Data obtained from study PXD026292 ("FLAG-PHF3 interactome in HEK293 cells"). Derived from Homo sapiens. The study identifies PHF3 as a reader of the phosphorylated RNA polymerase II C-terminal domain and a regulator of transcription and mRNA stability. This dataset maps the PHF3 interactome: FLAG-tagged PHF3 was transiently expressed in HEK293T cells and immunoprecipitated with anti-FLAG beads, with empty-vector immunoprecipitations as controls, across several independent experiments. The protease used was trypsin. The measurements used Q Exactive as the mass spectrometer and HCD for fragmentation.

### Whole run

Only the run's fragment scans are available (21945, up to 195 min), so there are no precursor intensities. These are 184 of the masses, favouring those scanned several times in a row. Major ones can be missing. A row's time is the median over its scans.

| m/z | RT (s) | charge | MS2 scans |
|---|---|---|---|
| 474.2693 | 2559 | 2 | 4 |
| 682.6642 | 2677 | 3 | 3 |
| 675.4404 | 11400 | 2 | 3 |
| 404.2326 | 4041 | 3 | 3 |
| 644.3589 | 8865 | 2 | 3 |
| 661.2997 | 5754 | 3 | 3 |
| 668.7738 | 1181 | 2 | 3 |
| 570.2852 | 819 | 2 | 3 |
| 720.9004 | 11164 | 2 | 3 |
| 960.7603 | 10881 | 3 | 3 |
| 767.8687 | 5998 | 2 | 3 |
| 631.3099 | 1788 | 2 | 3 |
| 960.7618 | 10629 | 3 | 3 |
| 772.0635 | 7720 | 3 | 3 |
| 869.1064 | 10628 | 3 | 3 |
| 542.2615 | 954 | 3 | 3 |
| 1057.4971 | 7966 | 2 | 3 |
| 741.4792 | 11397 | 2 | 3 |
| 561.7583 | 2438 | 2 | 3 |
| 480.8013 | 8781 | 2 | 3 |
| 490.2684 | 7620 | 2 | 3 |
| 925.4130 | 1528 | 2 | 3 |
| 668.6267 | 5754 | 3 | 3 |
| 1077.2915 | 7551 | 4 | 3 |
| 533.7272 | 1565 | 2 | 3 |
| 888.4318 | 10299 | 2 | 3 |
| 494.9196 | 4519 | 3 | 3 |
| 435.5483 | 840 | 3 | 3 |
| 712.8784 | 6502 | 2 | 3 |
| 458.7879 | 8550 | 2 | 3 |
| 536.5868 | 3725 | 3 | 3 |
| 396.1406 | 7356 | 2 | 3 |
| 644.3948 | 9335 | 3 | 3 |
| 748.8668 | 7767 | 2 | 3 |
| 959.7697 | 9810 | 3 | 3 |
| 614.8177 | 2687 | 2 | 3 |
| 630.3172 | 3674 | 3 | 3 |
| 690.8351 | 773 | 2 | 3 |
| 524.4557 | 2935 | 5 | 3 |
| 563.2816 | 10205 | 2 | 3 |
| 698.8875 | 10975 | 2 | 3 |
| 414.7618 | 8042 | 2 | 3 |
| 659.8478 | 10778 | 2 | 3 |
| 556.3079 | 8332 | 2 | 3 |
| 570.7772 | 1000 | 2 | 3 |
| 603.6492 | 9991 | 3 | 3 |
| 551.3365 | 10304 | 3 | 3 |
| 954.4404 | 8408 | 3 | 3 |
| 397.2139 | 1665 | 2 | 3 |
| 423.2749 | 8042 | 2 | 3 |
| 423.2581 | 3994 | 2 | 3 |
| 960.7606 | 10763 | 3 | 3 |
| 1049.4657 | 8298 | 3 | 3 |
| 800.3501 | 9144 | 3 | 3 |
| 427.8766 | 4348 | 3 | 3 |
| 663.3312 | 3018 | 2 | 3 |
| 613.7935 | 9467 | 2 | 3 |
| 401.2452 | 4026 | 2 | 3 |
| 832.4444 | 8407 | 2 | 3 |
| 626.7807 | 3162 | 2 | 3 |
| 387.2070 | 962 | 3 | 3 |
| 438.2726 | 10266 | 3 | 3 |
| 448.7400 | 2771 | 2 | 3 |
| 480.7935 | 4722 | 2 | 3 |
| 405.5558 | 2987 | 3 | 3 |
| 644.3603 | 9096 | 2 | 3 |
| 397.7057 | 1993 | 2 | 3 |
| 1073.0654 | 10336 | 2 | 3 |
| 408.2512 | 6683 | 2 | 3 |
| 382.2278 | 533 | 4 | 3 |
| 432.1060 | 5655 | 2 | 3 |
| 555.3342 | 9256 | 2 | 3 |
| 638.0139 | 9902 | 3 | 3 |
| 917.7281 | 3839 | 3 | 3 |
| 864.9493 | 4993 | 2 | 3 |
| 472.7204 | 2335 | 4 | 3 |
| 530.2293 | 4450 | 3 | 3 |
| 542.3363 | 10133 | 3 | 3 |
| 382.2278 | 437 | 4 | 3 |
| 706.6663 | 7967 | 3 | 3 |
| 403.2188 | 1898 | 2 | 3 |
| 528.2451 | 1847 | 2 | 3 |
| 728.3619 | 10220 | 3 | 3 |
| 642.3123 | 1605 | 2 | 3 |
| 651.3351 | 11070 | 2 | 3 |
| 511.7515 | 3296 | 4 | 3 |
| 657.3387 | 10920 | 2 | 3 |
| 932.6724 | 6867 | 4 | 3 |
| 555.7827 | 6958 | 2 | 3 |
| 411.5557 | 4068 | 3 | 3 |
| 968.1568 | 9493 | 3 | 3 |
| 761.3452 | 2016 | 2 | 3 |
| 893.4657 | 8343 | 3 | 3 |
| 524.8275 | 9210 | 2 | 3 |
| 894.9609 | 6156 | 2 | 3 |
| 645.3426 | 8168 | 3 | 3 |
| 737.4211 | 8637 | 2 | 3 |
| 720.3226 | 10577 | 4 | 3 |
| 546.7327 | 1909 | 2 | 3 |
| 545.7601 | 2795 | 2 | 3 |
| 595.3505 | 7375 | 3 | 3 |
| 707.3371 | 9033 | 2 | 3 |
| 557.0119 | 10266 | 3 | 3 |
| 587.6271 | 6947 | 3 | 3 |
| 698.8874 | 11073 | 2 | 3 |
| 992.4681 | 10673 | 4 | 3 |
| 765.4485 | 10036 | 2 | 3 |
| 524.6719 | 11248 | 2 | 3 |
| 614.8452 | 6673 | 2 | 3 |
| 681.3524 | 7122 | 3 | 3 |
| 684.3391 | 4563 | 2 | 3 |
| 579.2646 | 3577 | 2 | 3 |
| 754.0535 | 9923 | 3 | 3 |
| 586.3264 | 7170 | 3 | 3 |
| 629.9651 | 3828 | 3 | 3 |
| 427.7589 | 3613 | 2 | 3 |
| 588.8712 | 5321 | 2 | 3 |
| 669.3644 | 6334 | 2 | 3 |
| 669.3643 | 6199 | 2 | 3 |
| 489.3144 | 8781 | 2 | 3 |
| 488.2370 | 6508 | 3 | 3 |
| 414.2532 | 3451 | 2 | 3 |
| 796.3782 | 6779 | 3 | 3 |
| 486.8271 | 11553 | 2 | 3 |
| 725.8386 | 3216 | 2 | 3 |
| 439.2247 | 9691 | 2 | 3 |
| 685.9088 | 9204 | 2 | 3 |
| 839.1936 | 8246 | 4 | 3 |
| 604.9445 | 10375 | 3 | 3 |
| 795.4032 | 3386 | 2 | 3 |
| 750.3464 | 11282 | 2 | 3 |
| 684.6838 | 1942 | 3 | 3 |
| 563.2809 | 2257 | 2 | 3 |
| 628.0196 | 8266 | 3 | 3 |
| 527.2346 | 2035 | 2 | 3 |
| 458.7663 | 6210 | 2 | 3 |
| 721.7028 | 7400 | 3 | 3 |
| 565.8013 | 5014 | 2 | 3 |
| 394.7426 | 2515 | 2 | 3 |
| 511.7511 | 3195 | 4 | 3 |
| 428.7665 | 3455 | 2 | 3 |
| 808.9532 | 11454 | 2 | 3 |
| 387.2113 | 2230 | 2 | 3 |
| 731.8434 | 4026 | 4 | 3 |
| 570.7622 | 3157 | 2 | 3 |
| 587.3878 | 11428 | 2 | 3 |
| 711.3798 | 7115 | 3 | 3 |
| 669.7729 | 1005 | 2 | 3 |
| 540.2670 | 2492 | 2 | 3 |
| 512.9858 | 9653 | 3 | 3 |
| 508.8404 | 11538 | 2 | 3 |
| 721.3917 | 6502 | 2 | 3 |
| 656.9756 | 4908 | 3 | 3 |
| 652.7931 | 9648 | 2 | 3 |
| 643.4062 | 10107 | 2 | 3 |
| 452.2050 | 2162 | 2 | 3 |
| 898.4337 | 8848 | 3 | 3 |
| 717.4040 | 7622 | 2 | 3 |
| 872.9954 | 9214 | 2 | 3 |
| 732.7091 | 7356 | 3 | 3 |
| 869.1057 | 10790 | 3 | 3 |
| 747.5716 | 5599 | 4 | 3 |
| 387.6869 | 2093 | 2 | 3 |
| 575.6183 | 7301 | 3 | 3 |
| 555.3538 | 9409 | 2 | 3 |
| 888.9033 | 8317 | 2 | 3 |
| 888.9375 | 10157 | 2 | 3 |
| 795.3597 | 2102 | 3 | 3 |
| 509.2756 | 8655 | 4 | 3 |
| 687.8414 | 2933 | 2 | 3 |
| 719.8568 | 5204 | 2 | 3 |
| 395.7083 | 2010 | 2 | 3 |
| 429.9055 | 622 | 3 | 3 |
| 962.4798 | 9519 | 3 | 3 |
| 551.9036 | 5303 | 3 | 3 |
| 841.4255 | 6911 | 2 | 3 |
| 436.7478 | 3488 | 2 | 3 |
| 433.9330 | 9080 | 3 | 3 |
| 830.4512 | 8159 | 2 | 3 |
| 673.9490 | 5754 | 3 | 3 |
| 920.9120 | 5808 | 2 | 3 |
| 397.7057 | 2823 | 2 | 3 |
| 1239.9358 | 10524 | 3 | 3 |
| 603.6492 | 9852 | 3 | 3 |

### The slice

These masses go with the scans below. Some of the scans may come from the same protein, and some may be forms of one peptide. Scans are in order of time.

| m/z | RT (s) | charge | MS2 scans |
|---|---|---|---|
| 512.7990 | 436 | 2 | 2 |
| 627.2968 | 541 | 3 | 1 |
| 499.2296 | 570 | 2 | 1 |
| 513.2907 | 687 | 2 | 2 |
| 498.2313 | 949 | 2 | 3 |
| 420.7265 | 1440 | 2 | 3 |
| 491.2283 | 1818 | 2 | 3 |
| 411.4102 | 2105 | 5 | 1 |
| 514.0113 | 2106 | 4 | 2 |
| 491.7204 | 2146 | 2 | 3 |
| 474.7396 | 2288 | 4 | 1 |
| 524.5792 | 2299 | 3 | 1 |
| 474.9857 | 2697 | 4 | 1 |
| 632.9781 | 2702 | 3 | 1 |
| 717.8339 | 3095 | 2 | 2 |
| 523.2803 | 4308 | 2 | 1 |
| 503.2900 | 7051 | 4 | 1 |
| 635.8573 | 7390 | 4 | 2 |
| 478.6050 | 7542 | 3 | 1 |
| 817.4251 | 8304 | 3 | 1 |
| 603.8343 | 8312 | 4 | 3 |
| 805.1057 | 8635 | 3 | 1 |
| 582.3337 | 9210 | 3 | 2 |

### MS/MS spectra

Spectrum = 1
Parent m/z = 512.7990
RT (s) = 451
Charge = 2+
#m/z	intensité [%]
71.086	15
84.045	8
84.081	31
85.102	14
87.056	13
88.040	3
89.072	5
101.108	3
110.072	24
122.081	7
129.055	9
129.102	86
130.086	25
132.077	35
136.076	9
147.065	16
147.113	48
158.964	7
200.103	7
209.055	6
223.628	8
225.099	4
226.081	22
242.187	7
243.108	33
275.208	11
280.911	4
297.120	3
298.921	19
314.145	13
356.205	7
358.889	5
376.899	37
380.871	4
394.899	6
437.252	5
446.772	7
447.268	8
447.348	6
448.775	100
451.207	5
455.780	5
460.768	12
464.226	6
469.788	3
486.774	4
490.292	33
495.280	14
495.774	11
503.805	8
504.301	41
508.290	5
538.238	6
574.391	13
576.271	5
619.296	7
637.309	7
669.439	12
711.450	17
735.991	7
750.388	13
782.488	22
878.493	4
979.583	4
Assignments:
ion	m/z
y1 +K	147.11
y2 +K	275.21
y5 +SVL	574.39
y6 +H	711.45
y7 +A	782.49
y8++ +Q	455.78
b2 +NQ	243.11
b3 +A	314.15
b4 +H	451.21
b5 +S	538.24
b6 +V	637.31
b7 +L	750.39
b8 +K	878.49
y1-H2O	129.10
y1-NH3	130.09
y8-H2O++	446.77
y8-NH3++	447.27
b2-H2O	225.10
b2-NH3	226.08
b3-NH3	297.12
b6-H2O	619.30
a1	87.06
internal HSVL	437.25
Q-NH3 immonium	84.05
K-NH3 immonium	84.08
K immonium	101.11
H immonium	110.07
Putative IDs:
1. NQAHSVLKK	99%
Protein: PHD finger protein 3 (PHF3, Q92576)

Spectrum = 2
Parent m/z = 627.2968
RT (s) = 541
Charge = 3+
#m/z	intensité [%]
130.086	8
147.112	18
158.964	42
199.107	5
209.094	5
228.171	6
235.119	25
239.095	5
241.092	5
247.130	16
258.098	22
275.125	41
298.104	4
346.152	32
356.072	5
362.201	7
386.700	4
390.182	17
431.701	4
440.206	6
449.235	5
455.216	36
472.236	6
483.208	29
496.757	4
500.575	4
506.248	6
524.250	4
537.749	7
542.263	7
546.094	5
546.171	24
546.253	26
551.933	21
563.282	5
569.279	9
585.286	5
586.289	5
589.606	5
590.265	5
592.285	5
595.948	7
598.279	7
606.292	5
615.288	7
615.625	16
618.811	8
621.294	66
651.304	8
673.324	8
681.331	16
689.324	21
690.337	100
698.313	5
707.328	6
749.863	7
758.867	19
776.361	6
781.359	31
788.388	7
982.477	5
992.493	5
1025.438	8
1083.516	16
Assignments:
ion	m/z
y1 +K	147.11
y3 +SQ	362.20
y4 +S	449.24
y6 +SH[Oxidation]	689.32
y7 +V	788.39
y9 +GH	982.48
y10 +T	1083.52
y10++	542.26
y11++ +Q	606.29
y13++ +PA	690.34
y14++ +H	758.87
y14+++	506.25
y15+++ +H	551.93
b5	598.28
y1-NH3	130.09
y13-H2O++	681.33
y14-H2O++	749.86
b2-H2O	209.09
b3-H2O	346.15
b4-H2O	483.21
b6-H2O	651.30
b7-H2O++	390.18
b10-H2O++	537.75
b13-H2O++	707.33
a2	199.11
parent-H2O+++	621.29
internal PH	235.12
internal SH[Oxidation]	241.09
internal HH-CO	247.13
internal HH	275.13
internal PAQTGH	592.29
Putative IDs:
1. EPHHPAQTGHVSH[Oxidation]SSQK	40%
2. EPHHPAQTGH[Oxidation]VSHSSQK	25%
3. another sequence or form	35%
Too few site-determining ions to place the modification firmly.
Protein: PHD finger protein 3 (PHF3, Q92576), if the peptide is right

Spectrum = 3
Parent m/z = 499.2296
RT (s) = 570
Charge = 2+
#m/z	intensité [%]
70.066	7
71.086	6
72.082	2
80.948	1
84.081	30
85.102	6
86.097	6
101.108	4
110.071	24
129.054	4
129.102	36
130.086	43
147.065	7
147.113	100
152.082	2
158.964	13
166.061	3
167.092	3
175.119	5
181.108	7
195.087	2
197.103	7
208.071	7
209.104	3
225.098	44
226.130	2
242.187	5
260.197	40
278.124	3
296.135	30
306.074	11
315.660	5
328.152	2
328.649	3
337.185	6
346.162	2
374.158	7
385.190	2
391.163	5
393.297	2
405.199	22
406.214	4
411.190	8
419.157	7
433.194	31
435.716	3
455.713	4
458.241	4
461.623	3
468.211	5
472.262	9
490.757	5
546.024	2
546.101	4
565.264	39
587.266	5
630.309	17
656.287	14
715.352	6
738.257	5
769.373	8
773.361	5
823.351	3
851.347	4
Assignments:
ion	m/z
y1 +K	147.11
y2 +L	260.20
y3 +C[Trioxidation]	411.19
y4 +G	468.21
y5 +P	565.26
y7 +AH	773.36
y8++ +H	455.71
b2 +SH	225.10
b3 +A	296.14
b4 +H	433.19
b6 +PG	587.27
b7 +C[Trioxidation]	738.26
b8 +L	851.35
y1-H2O	129.10
y1-NH3	130.09
y2-H2O	242.19
b3-H2O	278.12
a2	197.10
a4	405.20
a8	823.35
internal HA-CO	181.11
internal HA	209.10
internal PGC[Trioxidation]	306.07
internal HAH	346.16
internal PGC[Trioxidation]L	419.16
P immonium	70.07
K-NH3 immonium	84.08
L/I immonium	86.10
K immonium	101.11
H immonium	110.07
Putative IDs:
1. SHAHPGC[Trioxidation]LK	90%
Protein: PHD finger protein 3 (PHF3, Q92576)

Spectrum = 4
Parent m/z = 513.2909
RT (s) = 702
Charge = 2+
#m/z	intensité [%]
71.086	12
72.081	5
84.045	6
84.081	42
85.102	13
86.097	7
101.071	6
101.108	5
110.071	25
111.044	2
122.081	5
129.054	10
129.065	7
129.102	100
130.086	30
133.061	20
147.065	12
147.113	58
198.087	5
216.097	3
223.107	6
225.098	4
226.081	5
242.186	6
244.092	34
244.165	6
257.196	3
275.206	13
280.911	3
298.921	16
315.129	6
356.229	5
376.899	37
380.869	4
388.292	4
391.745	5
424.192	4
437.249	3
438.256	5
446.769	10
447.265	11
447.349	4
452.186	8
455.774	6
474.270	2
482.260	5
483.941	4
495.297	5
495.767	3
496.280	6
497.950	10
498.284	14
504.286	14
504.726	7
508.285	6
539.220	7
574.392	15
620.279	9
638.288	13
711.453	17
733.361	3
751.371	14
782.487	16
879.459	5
Against scan 1, this peptide measures about 0.98 Da heavier. Shared peaks include scan 1's y1, y2, y5, y6, y7 and y8++. Moved by the same mass: scan 1's b2 to 244.09, b3 to 315.13, b4 to 452.19, b5 to 539.22, b6 to 638.29.
Assignments:
ion	m/z
y1 +K	147.11
y2 +K	275.21
y3 +L	388.29
y5 +SV	574.39
y6 +H	711.45
y6++	356.23
y7 +A	782.49
y7++	391.75
y8++ +Q	455.77
b2 +N[Deamidated]Q	244.09
b3 +A	315.13
b4 +H	452.19
b5 +S	539.22
b6 +V	638.29
b7 +L	751.37
b8 +K	879.46
y1-H2O	129.10
y1-NH3	130.09
y2-H2O	257.20
y8-H2O++	446.77
y8-NH3++	447.27
b2-H2O	226.08
b6-H2O	620.28
b7-H2O	733.36
a2	216.10
a4	424.19
parent-H2O++	504.29
internal HS	225.10
internal LK	242.19
internal HSVL	437.25
V immonium	72.08
Q-NH3 immonium	84.05
K-NH3 immonium	84.08
L/I immonium	86.10
Q immonium	101.07
K immonium	101.11
H immonium	110.07
Putative IDs:
1. N[Deamidated]QAHSVLKK	98%
Protein: PHD finger protein 3 (PHF3, Q92576)

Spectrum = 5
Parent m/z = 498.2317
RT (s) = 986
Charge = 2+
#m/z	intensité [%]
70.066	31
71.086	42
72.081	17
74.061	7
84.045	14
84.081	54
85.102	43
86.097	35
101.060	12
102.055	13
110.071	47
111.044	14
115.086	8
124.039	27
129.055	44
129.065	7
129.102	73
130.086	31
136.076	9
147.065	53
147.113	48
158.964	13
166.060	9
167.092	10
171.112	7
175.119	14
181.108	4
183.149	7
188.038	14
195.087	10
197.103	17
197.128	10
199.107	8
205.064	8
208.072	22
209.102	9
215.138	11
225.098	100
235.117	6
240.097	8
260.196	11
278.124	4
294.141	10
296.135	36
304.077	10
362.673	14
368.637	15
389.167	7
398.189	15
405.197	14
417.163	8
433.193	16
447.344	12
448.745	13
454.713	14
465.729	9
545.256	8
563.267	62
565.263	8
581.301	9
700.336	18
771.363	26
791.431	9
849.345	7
Compared with scan 3, this peptide measures about 2.00 Da lighter. Shared peaks include that scan's b2, b3, b4, y1 and y2. Moved by the same mass, divided by the ion's charge: that scan's b8 to 849.35, y5 to 563.27, y7 to 771.36, y8++ to 454.71.
Assignments:
ion	m/z
y1 +K	147.11
y2 +L	260.20
y5 +PGC[Methylthio]	563.27
y7 +AH	771.36
y8++ +H	454.71
b2 +SH	225.10
b3 +A	296.14
b4 +H	433.19
b6++ +PG	294.14
b7++ +C[Methylthio]	368.64
b8 +L	849.35
y1-H2O	129.10
y1-NH3	130.09
b3-H2O	278.12
a2	197.10
a4	405.20
internal HA-CO	181.11
internal HA	209.10
internal HP	235.12
internal PGC[Methylthio]	304.08
internal PGC[Methylthio]L	417.16
P immonium	70.07
K-NH3 immonium	84.08
L/I immonium	86.10
H immonium	110.07
Putative IDs:
1. SHAHPGC[Methylthio]LK	99%
Protein: PHD finger protein 3 (PHF3, Q92576)

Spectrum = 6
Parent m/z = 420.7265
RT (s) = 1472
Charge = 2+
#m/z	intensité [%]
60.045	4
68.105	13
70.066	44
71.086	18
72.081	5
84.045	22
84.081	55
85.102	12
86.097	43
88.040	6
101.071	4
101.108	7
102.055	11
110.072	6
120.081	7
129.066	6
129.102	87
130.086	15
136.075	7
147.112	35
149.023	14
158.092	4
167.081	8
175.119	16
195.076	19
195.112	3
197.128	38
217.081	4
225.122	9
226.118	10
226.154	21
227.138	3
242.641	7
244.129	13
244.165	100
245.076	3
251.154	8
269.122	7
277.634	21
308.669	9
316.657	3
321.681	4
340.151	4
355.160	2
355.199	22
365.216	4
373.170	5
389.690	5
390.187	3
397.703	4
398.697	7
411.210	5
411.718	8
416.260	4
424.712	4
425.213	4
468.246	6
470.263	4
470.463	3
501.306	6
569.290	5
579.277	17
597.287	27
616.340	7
Assignments:
ion	m/z
y1 +K	147.11
y2 +P	244.17
y4 +KE	501.31
y4++	251.15
y5 +D	616.34
y5++	308.67
y6++ +I	365.22
b2 +[Gln->pyro-Glu]-QI	225.12
b3 +D	340.15
b4 +K	468.25
b5 +E	597.29
y1-H2O	129.10
y1-NH3	130.09
y2-H2O	226.15
y2-NH3	227.14
y3-H2O	355.20
y4-NH3++	242.64
b5-H2O	579.28
a1	84.05
a2	197.13
a5	569.29
parent-H2O++	411.72
internal DK	244.13
internal DKE-H2O	355.16
internal DKE	373.17
P immonium	70.07
K-NH3 immonium	84.08
L/I immonium	86.10
D immonium	88.04
Q immonium	101.07
K immonium	101.11
E immonium	102.06
Putative IDs:
1. [Gln->pyro-Glu]-QIDKEPK	99%
Protein: PHD finger protein 3 (PHF3, Q92576)

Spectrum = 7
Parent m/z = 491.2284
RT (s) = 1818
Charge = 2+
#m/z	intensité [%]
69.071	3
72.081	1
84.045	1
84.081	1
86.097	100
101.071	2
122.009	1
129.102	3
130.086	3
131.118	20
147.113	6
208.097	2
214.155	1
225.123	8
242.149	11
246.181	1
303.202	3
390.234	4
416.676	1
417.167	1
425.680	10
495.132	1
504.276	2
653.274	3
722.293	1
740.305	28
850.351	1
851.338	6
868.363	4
Assignments:
ion	m/z
y1 +K	147.11
y2 +V	246.18
y3 +G	303.20
y4 +S	390.23
y5 +N	504.28
y6 +C[Methylthio]	653.27
y7 +S	740.31
y8 +Q	868.36
b2 +IQ	242.15
y1-H2O	129.10
y1-NH3	130.09
y7-H2O	722.29
y8-H2O	850.35
y8-NH3	851.34
y8-H2O++	425.68
b2-NH3	225.12
a2	214.16
V immonium	72.08
Q-NH3 immonium	84.05
K-NH3 immonium	84.08
L/I immonium	86.10
Q immonium	101.07
Putative IDs:
1. IQSC[Methylthio]NSGVK	99%
Protein: PHD finger protein 3 (PHF3, Q92576)

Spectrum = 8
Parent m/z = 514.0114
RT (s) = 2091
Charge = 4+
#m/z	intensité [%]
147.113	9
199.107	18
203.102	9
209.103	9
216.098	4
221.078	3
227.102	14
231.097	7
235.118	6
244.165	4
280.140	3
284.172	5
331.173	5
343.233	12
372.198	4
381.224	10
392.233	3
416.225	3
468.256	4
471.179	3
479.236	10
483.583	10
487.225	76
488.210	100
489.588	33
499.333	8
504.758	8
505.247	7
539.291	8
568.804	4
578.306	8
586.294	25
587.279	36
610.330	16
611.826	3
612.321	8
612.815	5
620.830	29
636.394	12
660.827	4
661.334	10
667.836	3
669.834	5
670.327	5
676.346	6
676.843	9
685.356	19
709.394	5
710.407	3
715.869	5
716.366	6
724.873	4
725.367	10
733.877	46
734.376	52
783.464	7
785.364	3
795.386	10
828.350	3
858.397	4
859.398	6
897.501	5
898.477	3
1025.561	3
Assignments:
ion	m/z
y1 +K	147.11
y3 +PV	343.23
y4 +R	499.33
y5 +H	636.39
y6 +F	783.46
y6++	392.23
y7 +N	897.50
y8 +Q	1025.56
y10++ +SQ	620.83
y11++ +E	685.36
y12++ +P	733.88
y12+++	489.59
b4	488.21
b5 +V	587.28
y9-NH3++	568.80
y10-H2O++	611.83
y10-NH3++	612.32
y11-H2O++	676.35
y11-NH3++	676.84
y12-H2O++	724.87
y12-NH3++	725.37
b4-NH3	471.18
internal PE-CO	199.11
internal SQ	216.10
internal PE	227.10
y12++ M+1	734.38
Putative IDs:
1. RN[Deamidated]TDVPESQQNFHRPVK	70%
2. another sequence or form	30%
Protein: PHD finger protein 3 (PHF3, Q92576), if the peptide is right

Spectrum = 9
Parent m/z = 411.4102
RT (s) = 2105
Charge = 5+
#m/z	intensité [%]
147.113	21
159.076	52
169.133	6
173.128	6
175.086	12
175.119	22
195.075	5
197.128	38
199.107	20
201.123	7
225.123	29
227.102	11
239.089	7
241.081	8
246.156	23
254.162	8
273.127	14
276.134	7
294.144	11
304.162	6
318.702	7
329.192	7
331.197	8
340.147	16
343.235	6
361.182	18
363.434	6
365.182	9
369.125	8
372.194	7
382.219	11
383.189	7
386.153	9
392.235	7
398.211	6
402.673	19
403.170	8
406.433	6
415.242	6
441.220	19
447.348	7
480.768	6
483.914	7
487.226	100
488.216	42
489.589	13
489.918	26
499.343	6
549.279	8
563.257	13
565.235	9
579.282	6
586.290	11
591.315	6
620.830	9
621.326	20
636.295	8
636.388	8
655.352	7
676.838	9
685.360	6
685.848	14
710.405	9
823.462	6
Assignments:
ion	m/z
y1 +K	147.11
y3 +PV	343.24
y4 +R	499.34
y5 +H	636.39
y5++	318.70
y6++ +F	392.24
y10++	621.33
y11++ +E	685.85
y12+++ +P	489.92
b3 +RNT	372.19
b4 +D	487.23
b5 +V	586.29
y11-H2O++	676.84
Putative IDs:
1. RNTDVPESQQN[Deamidated]FHRPVK	75%
2. RNTDVPESQQ[Deamidated]NFHRPVK	15%
3. RNTDVPESQ[Deamidated]QNFHRPVK	10%
Too few site-determining ions to place the modification firmly.
Protein: PHD finger protein 3 (PHF3, Q92576)

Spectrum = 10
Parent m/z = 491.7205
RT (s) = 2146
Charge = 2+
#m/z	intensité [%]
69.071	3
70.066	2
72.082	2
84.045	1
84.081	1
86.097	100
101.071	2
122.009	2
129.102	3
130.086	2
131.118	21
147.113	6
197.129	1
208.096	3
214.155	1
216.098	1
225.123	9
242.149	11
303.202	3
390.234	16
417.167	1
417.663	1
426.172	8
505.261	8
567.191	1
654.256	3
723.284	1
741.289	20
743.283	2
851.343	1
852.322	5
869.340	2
Compared with scan 7, the neutral mass is about 0.98 Da heavier. The peaks in common include that scan's b2, y1, y3 and y4. Shifted by that mass: that scan's y5 to 505.26, y6 to 654.26, y7 to 741.29, y8 to 869.34.
Assignments:
ion	m/z
y1 +K	147.11
y3 +GV	303.20
y4 +S	390.23
y5 +N[Deamidated]	505.26
y6 +C[Methylthio]	654.26
y7 +S	741.29
y8 +Q	869.34
b2 +IQ	242.15
y1-H2O	129.10
y1-NH3	130.09
y7-H2O	723.28
y8-H2O	851.34
y8-NH3	852.32
y8-H2O++	426.17
b2-NH3	225.12
a2	214.16
internal QS	216.10
V immonium	72.08
Q-NH3 immonium	84.05
K-NH3 immonium	84.08
L/I immonium	86.10
Q immonium	101.07
Putative IDs:
1. IQSC[Methylthio]N[Deamidated]SGVK	99%
Protein: PHD finger protein 3 (PHF3, Q92576)

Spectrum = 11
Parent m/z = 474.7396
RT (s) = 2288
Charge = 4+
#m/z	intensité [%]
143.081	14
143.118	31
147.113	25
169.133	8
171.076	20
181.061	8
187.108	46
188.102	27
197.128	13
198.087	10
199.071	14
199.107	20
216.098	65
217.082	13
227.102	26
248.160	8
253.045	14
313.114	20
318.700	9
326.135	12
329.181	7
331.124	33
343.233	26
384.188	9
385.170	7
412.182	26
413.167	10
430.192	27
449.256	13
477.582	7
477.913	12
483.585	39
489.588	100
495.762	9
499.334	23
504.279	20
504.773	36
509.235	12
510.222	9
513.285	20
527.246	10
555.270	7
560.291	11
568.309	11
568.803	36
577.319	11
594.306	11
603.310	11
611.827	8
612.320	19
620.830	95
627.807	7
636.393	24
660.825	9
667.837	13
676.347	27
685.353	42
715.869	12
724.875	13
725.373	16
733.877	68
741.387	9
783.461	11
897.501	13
Assignments:
ion	m/z
y1 +K	147.11
y3 +PV	343.23
y4 +R	499.33
y5 +H	636.39
y5++	318.70
y6 +F	783.46
y7 +N	897.50
y7++	449.26
y8++ +Q	513.29
y9++ +Q	577.32
y10++ +S	620.83
y11++ +E	685.35
y12++ +P	733.88
y12+++	489.59
b2 +NT	216.10
b3 +D	331.12
b4 +V	430.19
b5 +P	527.25
y8-NH3++	504.77
y9-NH3++	568.80
y10-H2O++	611.83
y10-NH3++	612.32
y11-H2O++	676.35
y12-H2O++	724.88
b2-H2O	198.09
b2-NH3	199.07
b3-H2O	313.11
b4-H2O	412.18
b4-NH3	413.17
b5-H2O	509.24
b5-NH3	510.22
a2	188.10
internal VP-CO	169.13
internal VP	197.13
internal PE-CO	199.11
internal TD	217.08
internal PE	227.10
y12-H2O++ M+1	725.37
Putative IDs:
1. NTDVPESQQNFHRPVK	99%
Protein: PHD finger protein 3 (PHF3, Q92576)

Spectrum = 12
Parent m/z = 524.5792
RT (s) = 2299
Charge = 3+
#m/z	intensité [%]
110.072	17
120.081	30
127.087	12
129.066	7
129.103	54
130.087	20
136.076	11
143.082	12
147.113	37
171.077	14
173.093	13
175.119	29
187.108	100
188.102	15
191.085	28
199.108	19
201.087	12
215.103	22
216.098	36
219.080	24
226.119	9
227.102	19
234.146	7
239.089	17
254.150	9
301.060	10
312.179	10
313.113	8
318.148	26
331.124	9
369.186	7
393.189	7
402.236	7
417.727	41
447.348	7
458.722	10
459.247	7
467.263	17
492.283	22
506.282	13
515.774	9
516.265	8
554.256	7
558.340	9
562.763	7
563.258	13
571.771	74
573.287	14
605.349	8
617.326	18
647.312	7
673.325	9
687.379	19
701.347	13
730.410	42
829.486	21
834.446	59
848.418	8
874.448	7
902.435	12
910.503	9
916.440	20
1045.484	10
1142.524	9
Compared with scan 11, the neutral mass is about 324.21 Da lighter. Shared peaks include that scan's b2 and b3. Shifted by that mass, divided by the ion's charge: that scan's y4 to 175.12 (y1 here), y5 to 312.18 (y2 here), y6 to 459.25 (y3 here), y7 to 573.29 (y4 here), y10++ to 458.72 (y7++ here).
Assignments:
ion	m/z
y1 +R	175.12
y2 +H	312.18
y3 +F	459.25
y4 +N	573.29
y5 +Q	701.35
y7 +SQ	916.44
y7++	458.72
y8 +E	1045.48
y9 +P	1142.52
y9++	571.77
b2 +NT	216.10
b3 +D	331.12
y9-H2O++	562.76
y9-NH3++	563.26
b3-H2O	313.11
a2	188.10
H immonium	110.07
F immonium	120.08
Putative IDs:
1. NTDVPESQQNFHR	99%
Protein: PHD finger protein 3 (PHF3, Q92576)

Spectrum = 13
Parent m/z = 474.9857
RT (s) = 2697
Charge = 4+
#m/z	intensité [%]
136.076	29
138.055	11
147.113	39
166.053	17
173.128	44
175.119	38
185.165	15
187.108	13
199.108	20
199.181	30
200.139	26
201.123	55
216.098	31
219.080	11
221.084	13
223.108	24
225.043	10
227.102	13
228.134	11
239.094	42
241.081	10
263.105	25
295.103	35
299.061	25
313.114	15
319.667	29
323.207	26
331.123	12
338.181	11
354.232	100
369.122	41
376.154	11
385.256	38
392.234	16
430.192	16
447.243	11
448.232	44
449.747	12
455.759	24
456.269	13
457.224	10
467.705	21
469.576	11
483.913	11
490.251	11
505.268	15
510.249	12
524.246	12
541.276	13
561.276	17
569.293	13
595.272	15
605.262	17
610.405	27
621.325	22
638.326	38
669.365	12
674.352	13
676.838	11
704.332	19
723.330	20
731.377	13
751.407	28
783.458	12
Against scan 11, the neutral mass is about 0.98 Da heavier. The peaks in common include scan 11's b2, b3, b4, y1 and y6. Moved by the same mass, divided by the ion's charge: that scan's y7++ to 449.75, y10++ to 621.33.
Assignments:
ion	m/z
y1 +K	147.11
y6	783.46
y6++	392.23
y7++ +N[Deamidated]	449.75
y10++ +SQQ	621.33
y14+++	561.28
b2 +NT	216.10
b3 +D	331.12
b4 +V	430.19
y8-NH3++	505.27
y9-NH3++	569.29
y11-H2O++	676.84
b3-H2O	313.11
Putative IDs:
1. NTDVPESQQN[Deamidated]FHRPVK	80%
2. another sequence or form	20%
Protein: PHD finger protein 3 (PHF3, Q92576), if the peptide is right

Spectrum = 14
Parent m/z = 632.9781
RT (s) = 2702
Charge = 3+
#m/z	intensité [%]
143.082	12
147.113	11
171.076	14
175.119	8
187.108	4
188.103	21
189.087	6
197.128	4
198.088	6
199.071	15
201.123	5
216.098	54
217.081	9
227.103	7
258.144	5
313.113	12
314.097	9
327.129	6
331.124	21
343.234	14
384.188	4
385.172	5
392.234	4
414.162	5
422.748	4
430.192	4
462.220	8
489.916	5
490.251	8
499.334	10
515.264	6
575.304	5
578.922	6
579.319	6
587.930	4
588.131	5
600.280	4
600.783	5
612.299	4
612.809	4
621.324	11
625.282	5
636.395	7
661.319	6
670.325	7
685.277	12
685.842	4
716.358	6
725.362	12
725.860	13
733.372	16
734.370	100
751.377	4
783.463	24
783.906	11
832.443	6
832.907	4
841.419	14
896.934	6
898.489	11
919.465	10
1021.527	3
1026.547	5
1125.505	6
Against scan 11, the neutral mass is about 0.98 Da heavier. Shared peaks include that scan's b2, b3, b4, y1, y3, y4, y5 and y6. Moved by the same mass, divided by the ion's charge: scan 11's y7 to 898.49, y10++ to 621.32, y11++ to 685.84, y12++ to 734.37.
Assignments:
ion	m/z
y1 +K	147.11
y3 +PV	343.23
y4 +R	499.33
y5 +H	636.40
y6 +F	783.46
y6++	392.23
y7 +N[Deamidated]	898.49
y8 +Q	1026.55
y10++ +SQ	621.32
y11++ +E	685.84
y12++ +P	734.37
y13++ +V	783.91
y14++ +D	841.42
b2 +NT	216.10
b3 +D	331.12
b4 +V	430.19
y10-NH3++	612.81
y12-H2O++	725.36
y12-NH3++	725.86
y14-NH3++	832.91
b2-H2O	198.09
b2-NH3	199.07
b3-H2O	313.11
b3-NH3	314.10
a2	188.10
internal TD-CO	189.09
internal VP	197.13
internal TD	217.08
internal PE	227.10
internal PESQQN[Deamidated]	685.28
Putative IDs:
1. NTDVPESQQN[Deamidated]FHRPVK	98%
Protein: PHD finger protein 3 (PHF3, Q92576)

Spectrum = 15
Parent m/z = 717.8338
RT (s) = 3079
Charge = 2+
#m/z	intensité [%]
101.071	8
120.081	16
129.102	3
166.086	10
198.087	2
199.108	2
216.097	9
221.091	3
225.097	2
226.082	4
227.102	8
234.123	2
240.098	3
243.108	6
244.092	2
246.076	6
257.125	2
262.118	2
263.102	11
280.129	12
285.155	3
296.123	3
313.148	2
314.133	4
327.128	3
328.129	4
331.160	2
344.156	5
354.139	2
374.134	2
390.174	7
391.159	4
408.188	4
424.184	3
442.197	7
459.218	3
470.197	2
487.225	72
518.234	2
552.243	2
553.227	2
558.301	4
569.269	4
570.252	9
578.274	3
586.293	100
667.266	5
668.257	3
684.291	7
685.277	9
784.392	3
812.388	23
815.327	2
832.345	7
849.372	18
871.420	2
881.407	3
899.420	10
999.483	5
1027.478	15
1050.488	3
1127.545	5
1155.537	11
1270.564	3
Assignments:
ion	m/z
y1 +F	166.09
y2 +N	280.13
y3 +Q	408.19
y7	849.37
b4	487.23
b5 +V	586.29
b7 +PE	812.39
b8 +S	899.42
b9 +Q	1027.48
b10 +Q	1155.54
b10++	578.27
y2-H2O	262.12
y2-NH3	263.10
y3-H2O	390.17
y3-NH3	391.16
y4-H2O	518.23
y7-NH3	832.35
b4-NH3	470.20
b5-NH3	569.27
b8-H2O	881.41
a5	558.30
a7	784.39
a8	871.42
a9	999.48
a10	1127.55
internal NT-H2O	198.09
internal PE-CO	199.11
internal NT	216.10
internal PE	227.10
internal QN	243.11
internal QQ	257.13
internal PES-H2O	296.12
internal PES	314.13
internal SQQ	344.16
internal PESQQ	570.25
internal PESQQN	684.29
Q immonium	101.07
F immonium	120.08
Putative IDs:
1. RNTDVPESQQNF	99%
Protein: PHD finger protein 3 (PHF3, Q92576)

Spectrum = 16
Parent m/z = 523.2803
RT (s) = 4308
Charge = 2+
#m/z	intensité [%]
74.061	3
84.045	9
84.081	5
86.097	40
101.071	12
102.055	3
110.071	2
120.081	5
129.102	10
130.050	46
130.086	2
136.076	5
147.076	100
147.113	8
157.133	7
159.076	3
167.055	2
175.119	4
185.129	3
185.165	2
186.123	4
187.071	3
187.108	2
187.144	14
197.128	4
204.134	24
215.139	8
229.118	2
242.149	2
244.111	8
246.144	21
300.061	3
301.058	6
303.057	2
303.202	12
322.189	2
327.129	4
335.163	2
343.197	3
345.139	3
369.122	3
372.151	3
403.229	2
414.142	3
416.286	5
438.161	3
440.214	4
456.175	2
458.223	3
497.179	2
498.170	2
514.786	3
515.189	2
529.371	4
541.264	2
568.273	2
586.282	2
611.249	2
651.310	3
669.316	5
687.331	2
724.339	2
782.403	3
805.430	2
Assignments:
ion	m/z
y1 +Q	147.08
y2 +V	246.14
b2 +TL	215.14
b3 +Q	343.20
b4 +D	458.22
b5 +Q	586.28
b6 +T	687.33
y1-NH3	130.05
y2-NH3	229.12
b2-H2O	197.13
b4-H2O	440.21
b5-H2O	568.27
b6-H2O	669.32
b7-H2O	782.40
a1	74.06
a2	187.14
internal LQ	242.15
internal DQT-H2O	327.13
internal DQT	345.14
internal QDQ	372.15
Q-NH3 immonium	84.05
L/I immonium	86.10
Q immonium	101.07
Putative IDs:
1. TLQDQTLVQ	99%
Protein: PHD finger protein 3 (PHF3, Q92576)

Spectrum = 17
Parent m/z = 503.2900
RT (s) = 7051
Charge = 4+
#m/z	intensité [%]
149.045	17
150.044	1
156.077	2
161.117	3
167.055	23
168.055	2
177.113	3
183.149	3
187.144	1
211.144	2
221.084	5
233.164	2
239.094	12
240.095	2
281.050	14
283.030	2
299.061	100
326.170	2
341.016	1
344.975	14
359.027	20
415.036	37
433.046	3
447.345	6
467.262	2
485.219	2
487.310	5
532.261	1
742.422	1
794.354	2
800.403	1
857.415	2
Assignments:
ion	m/z
y1 +H	156.08
y4 +PLT	467.26
y6 +FK	742.42
Putative IDs:
1. KTLQDQTLVQIFKPLTH	30%
2. another sequence or form	70%
Protein: PHD finger protein 3 (PHF3, Q92576), if the peptide is right

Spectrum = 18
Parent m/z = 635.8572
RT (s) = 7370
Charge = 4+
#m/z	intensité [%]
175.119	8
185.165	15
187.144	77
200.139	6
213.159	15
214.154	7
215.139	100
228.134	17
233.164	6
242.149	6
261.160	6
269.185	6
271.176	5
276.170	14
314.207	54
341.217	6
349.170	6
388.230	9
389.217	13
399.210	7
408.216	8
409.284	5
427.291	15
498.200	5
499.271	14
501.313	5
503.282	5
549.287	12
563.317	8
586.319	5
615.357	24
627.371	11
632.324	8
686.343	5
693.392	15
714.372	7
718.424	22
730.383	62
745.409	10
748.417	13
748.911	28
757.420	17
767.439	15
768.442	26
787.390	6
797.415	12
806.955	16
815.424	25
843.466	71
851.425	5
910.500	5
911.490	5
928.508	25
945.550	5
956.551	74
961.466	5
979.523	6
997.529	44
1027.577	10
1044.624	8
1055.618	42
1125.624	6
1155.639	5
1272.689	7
Assignments:
ion	m/z
y3 +SDK	349.17
y5 +SL	549.29
y6 +H	686.34
y7 +T	787.39
y9 +PL	997.53
y9++	499.27
y10 +K	1125.62
y10++	563.32
y11 +F	1272.69
y12++ +I	693.39
y13++ +Q	757.42
y14++ +V	806.96
b5	586.32
b6 +Q	714.37
b7 +T	815.42
b7++	408.22
b8 +L	928.51
b9 +V	1027.58
b10 +Q	1155.64
y9-H2O	979.52
y13-H2O++	748.42
y13-NH3++	748.91
b7-H2O	797.42
b7-H2O++	399.21
b8-H2O	910.50
b8-NH3	911.49
internal TLV	314.21
internal LVQ	341.22
internal QIF	389.22
Putative IDs:
1. KTLQDQTLVQIFKPLTHSLSDK	99%
Protein: PHD finger protein 3 (PHF3, Q92576)

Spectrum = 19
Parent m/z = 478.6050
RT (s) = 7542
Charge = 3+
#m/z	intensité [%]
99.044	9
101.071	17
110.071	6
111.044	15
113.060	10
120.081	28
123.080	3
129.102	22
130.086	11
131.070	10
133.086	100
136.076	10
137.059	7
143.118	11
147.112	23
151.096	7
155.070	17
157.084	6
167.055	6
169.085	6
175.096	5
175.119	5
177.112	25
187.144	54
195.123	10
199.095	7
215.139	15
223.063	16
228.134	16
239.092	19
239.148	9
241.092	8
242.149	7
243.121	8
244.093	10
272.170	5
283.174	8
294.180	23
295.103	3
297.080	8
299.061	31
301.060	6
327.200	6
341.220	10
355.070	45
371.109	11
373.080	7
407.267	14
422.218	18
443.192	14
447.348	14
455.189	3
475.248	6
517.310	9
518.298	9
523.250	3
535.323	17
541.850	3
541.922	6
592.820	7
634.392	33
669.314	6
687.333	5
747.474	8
Relative to scan 16, the neutral mass is about 388.25 Da heavier. The peaks in common include scan 16's b2 and b6. Moved by the same mass: that scan's y1 to 535.32 (y4 here), y2 to 634.39 (y5 here).
Assignments:
ion	m/z
y1 +K	147.11
y2 +F	294.18
y3 +I	407.27
y4 +Q	535.32
y5 +V	634.39
y6 +L	747.47
b2 +TL	215.14
b6	687.33
y1-H2O	129.10
y1-NH3	130.09
y4-H2O	517.31
y4-NH3	518.30
b6-H2O	669.31
a2	187.14
internal LVQ	341.22
Q immonium	101.07
F immonium	120.08
Putative IDs:
1. TLQDQTLVQIFK	99%
Protein: PHD finger protein 3 (PHF3, Q92576)

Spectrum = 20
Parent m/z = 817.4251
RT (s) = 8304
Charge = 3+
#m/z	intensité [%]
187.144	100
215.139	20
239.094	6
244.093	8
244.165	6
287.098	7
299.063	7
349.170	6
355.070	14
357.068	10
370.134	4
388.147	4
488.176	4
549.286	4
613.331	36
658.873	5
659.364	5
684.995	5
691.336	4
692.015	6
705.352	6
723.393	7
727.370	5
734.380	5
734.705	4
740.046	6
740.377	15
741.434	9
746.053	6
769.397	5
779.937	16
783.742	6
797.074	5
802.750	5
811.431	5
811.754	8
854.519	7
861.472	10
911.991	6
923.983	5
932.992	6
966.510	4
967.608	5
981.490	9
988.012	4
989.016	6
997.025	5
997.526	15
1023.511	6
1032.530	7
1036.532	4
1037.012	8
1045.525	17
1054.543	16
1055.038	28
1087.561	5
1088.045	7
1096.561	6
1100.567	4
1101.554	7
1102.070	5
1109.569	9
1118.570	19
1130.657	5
Assignments: none made
Putative IDs: unassigned

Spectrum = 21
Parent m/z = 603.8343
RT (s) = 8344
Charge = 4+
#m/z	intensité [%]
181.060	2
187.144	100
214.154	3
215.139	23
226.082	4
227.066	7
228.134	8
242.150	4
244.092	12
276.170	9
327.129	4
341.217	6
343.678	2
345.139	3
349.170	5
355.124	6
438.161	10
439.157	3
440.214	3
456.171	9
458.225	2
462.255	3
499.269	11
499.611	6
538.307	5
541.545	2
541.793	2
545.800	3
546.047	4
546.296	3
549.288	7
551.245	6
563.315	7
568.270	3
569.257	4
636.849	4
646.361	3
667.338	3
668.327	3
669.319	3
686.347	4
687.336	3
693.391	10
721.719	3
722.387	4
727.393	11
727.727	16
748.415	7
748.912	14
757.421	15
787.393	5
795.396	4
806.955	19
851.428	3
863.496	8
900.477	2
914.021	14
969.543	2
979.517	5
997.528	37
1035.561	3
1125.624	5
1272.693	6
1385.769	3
Against scan 18, the neutral mass is about 128.09 Da lighter. Shared peaks include that scan's y9, y9++, y10, y10++, y11, y12++, y13++ and y14++. Moved by the same mass: scan 18's b5 to 458.23 (b4 here), b7 to 687.34 (b6 here).
Assignments:
ion	m/z
y3 +SDK	349.17
y4 +L	462.26
y5 +S	549.29
y6 +H	686.35
y6++	343.68
y7 +T	787.39
y8 +L	900.48
y9 +P	997.53
y9++	499.27
y10 +K	1125.62
y10++	563.32
y11 +F	1272.69
y11++	636.85
y12 +I	1385.77
y12++	693.39
y13++ +Q	757.42
y14++ +V	806.96
y14+++	538.31
y15++ +L	863.50
y16++ +T	914.02
y18++ +DQ	1035.56
b2 +TL	215.14
b4 +QD	458.23
b6 +QT	687.34
y9-H2O	979.52
y13-NH3++	748.91
y17-NH3++	969.54
b4-H2O	440.21
b5-H2O	568.27
b5-NH3	569.26
b6-H2O	669.32
b13-NH3++	748.42
a2	187.14
internal LQ-CO	214.15
internal VQ	228.13
internal LQ	242.15
internal QD	244.09
internal FK	276.17
internal DQT-H2O	327.13
internal LVQ	341.22
internal DQT	345.14
Putative IDs:
1. TLQDQTLVQIFKPLTHSLSDK	99%
Protein: PHD finger protein 3 (PHF3, Q92576)

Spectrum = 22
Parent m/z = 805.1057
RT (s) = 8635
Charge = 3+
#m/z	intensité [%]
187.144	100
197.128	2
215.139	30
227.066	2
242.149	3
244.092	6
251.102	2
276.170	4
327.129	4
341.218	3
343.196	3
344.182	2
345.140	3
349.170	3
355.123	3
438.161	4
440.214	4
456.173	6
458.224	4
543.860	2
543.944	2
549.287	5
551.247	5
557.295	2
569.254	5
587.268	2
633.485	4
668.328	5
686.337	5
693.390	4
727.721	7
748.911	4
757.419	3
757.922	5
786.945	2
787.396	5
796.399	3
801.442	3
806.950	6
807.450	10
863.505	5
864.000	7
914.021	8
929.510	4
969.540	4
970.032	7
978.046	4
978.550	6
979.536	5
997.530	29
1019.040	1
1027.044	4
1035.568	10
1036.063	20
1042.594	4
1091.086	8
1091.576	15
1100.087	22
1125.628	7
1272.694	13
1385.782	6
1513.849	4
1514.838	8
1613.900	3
Relative to scan 21, this peptide measures about 0.99 Da heavier. The peaks in common include that scan's y9, y10, y11, y12, y12++, y14++, y15++ and y16++. Moved by the same mass, divided by the ion's charge: scan 21's y18++ to 1036.06.
Assignments:
ion	m/z
y3 +SDK	349.17
y5 +SL	549.29
y6 +H	686.34
y7 +T	787.40
y9 +PL	997.53
y10 +K	1125.63
y11 +F	1272.69
y12 +I	1385.78
y12++	693.39
y14++ +VQ	806.95
y15++ +L	863.51
y16++ +T	914.02
y17++ +Q[Deamidated]	978.55
y18++ +D	1036.06
y19++ +Q	1100.09
b2 +TL	215.14
b3 +Q	343.20
b4 +D	458.22
b5 +Q[Deamidated]	587.27
b13	1513.85
b13++	757.42
y6-H2O	668.33
y9-H2O	979.54
y17-H2O++	969.54
y17-NH3++	970.03
y18-H2O++	1027.04
y19-H2O++	1091.09
y19-NH3++	1091.58
b2-H2O	197.13
b4-H2O	440.21
b5-H2O	569.25
b13-NH3++	748.91
a2	187.14
internal LQ	242.15
internal QD	244.09
internal FK	276.17
internal LVQ	341.22
internal Q[Deamidated]TL	344.18
b13++ M+1	757.92
y14++ M+1	807.45
y15++ M+1	864.00
Putative IDs:
1. TLQDQ[Deamidated]TLVQIFKPLTHSLSDK	95%
Protein: PHD finger protein 3 (PHF3, Q92576)

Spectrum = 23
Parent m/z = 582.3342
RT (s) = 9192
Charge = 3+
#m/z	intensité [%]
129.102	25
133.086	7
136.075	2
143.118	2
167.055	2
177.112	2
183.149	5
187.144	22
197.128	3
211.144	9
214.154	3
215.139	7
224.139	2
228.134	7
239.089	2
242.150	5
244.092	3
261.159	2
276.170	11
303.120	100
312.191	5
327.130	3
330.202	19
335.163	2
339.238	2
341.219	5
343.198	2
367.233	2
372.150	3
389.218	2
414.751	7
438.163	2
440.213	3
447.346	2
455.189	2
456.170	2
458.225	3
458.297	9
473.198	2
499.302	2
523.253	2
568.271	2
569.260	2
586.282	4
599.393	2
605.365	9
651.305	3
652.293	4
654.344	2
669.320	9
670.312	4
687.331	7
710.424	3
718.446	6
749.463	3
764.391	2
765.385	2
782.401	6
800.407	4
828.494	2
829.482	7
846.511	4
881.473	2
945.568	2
Compared with scan 19, this peptide measures about 311.19 Da heavier. Recurring here: scan 19's b2 and b6. Shifted by that mass: that scan's y1 to 458.30 (y4 here), y2 to 605.37 (y5 here), y3 to 718.45 (y6 here), y4 to 846.51 (y7 here), y5 to 945.57 (y8 here).
Assignments:
ion	m/z
y3 +PLT	330.20
y4 +K	458.30
y5 +F	605.37
y6 +I	718.45
y7 +Q	846.51
y8 +V	945.57
b2 +TL	215.14
b3 +Q	343.20
b4 +D	458.23
b5 +Q	586.28
b6 +T	687.33
b7 +L	800.41
y3-H2O	312.19
y7-H2O	828.49
y7-NH3	829.48
y7-H2O++	414.75
b2-H2O	197.13
b4-H2O	440.21
b5-H2O	568.27
b5-NH3	569.26
b6-H2O	669.32
b7-H2O	782.40
b8-H2O	881.47
a2	187.14
internal KPL	339.24
internal LVQ	341.22
internal QDQ	372.15
internal QIF	389.22
internal QDQT	473.20
Putative IDs:
1. TLQDQTLVQIFKPLT	99%
Protein: PHD finger protein 3 (PHF3, Q92576)

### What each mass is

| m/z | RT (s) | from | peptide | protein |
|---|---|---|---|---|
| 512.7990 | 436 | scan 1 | NQAHSVLKK | PHF3 |
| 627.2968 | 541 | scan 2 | EPHHPAQTGHVSH[Oxidation]SSQK (only a guess) | PHF3, if the peptide is right |
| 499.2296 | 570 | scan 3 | SHAHPGC[Trioxidation]LK | PHF3 |
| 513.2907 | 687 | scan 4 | N[Deamidated]QAHSVLKK | PHF3 |
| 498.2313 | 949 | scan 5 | SHAHPGC[Methylthio]LK | PHF3 |
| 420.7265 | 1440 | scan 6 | [Gln->pyro-Glu]-QIDKEPK | PHF3 |
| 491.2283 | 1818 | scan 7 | IQSC[Methylthio]NSGVK | PHF3 |
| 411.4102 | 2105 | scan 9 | RNTDVPESQQN[Deamidated]FHRPVK (site uncertain) | PHF3 |
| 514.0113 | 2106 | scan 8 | RN[Deamidated]TDVPESQQNFHRPVK (uncertain) | PHF3, if the peptide is right |
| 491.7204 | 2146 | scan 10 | IQSC[Methylthio]N[Deamidated]SGVK | PHF3 |
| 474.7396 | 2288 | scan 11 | NTDVPESQQNFHRPVK | PHF3 |
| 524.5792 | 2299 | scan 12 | NTDVPESQQNFHR | PHF3 |
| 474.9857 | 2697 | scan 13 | NTDVPESQQN[Deamidated]FHRPVK (uncertain) | PHF3, if the peptide is right |
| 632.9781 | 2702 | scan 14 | NTDVPESQQN[Deamidated]FHRPVK | PHF3 |
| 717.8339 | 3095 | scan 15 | RNTDVPESQQNF | PHF3 |
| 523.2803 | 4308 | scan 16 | TLQDQTLVQ | PHF3 |
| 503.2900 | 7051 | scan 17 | KTLQDQTLVQIFKPLTH (only a guess) | PHF3, if the peptide is right |
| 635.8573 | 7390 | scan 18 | KTLQDQTLVQIFKPLTHSLSDK | PHF3 |
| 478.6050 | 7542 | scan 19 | TLQDQTLVQIFK | PHF3 |
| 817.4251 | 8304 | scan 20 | not assigned | - |
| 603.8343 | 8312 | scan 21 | TLQDQTLVQIFKPLTHSLSDK | PHF3 |
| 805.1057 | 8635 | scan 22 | TLQDQ[Deamidated]TLVQIFKPLTHSLSDK | PHF3 |
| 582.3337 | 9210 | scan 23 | TLQDQTLVQIFKPLT | PHF3 |

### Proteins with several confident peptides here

- Scans 1, 3, 4, 5, 6, 7, 9, 10, 11, 12, 14, 15, 16, 18, 19, 21, 22 and 23: 13 peptides of PHD finger protein 3 (PHF3, Q92576). These scans cover residues 530-546, 551-566 and 570-608 of its 2039 residues. Scans 2, 8, 13 and 17 may belong here too.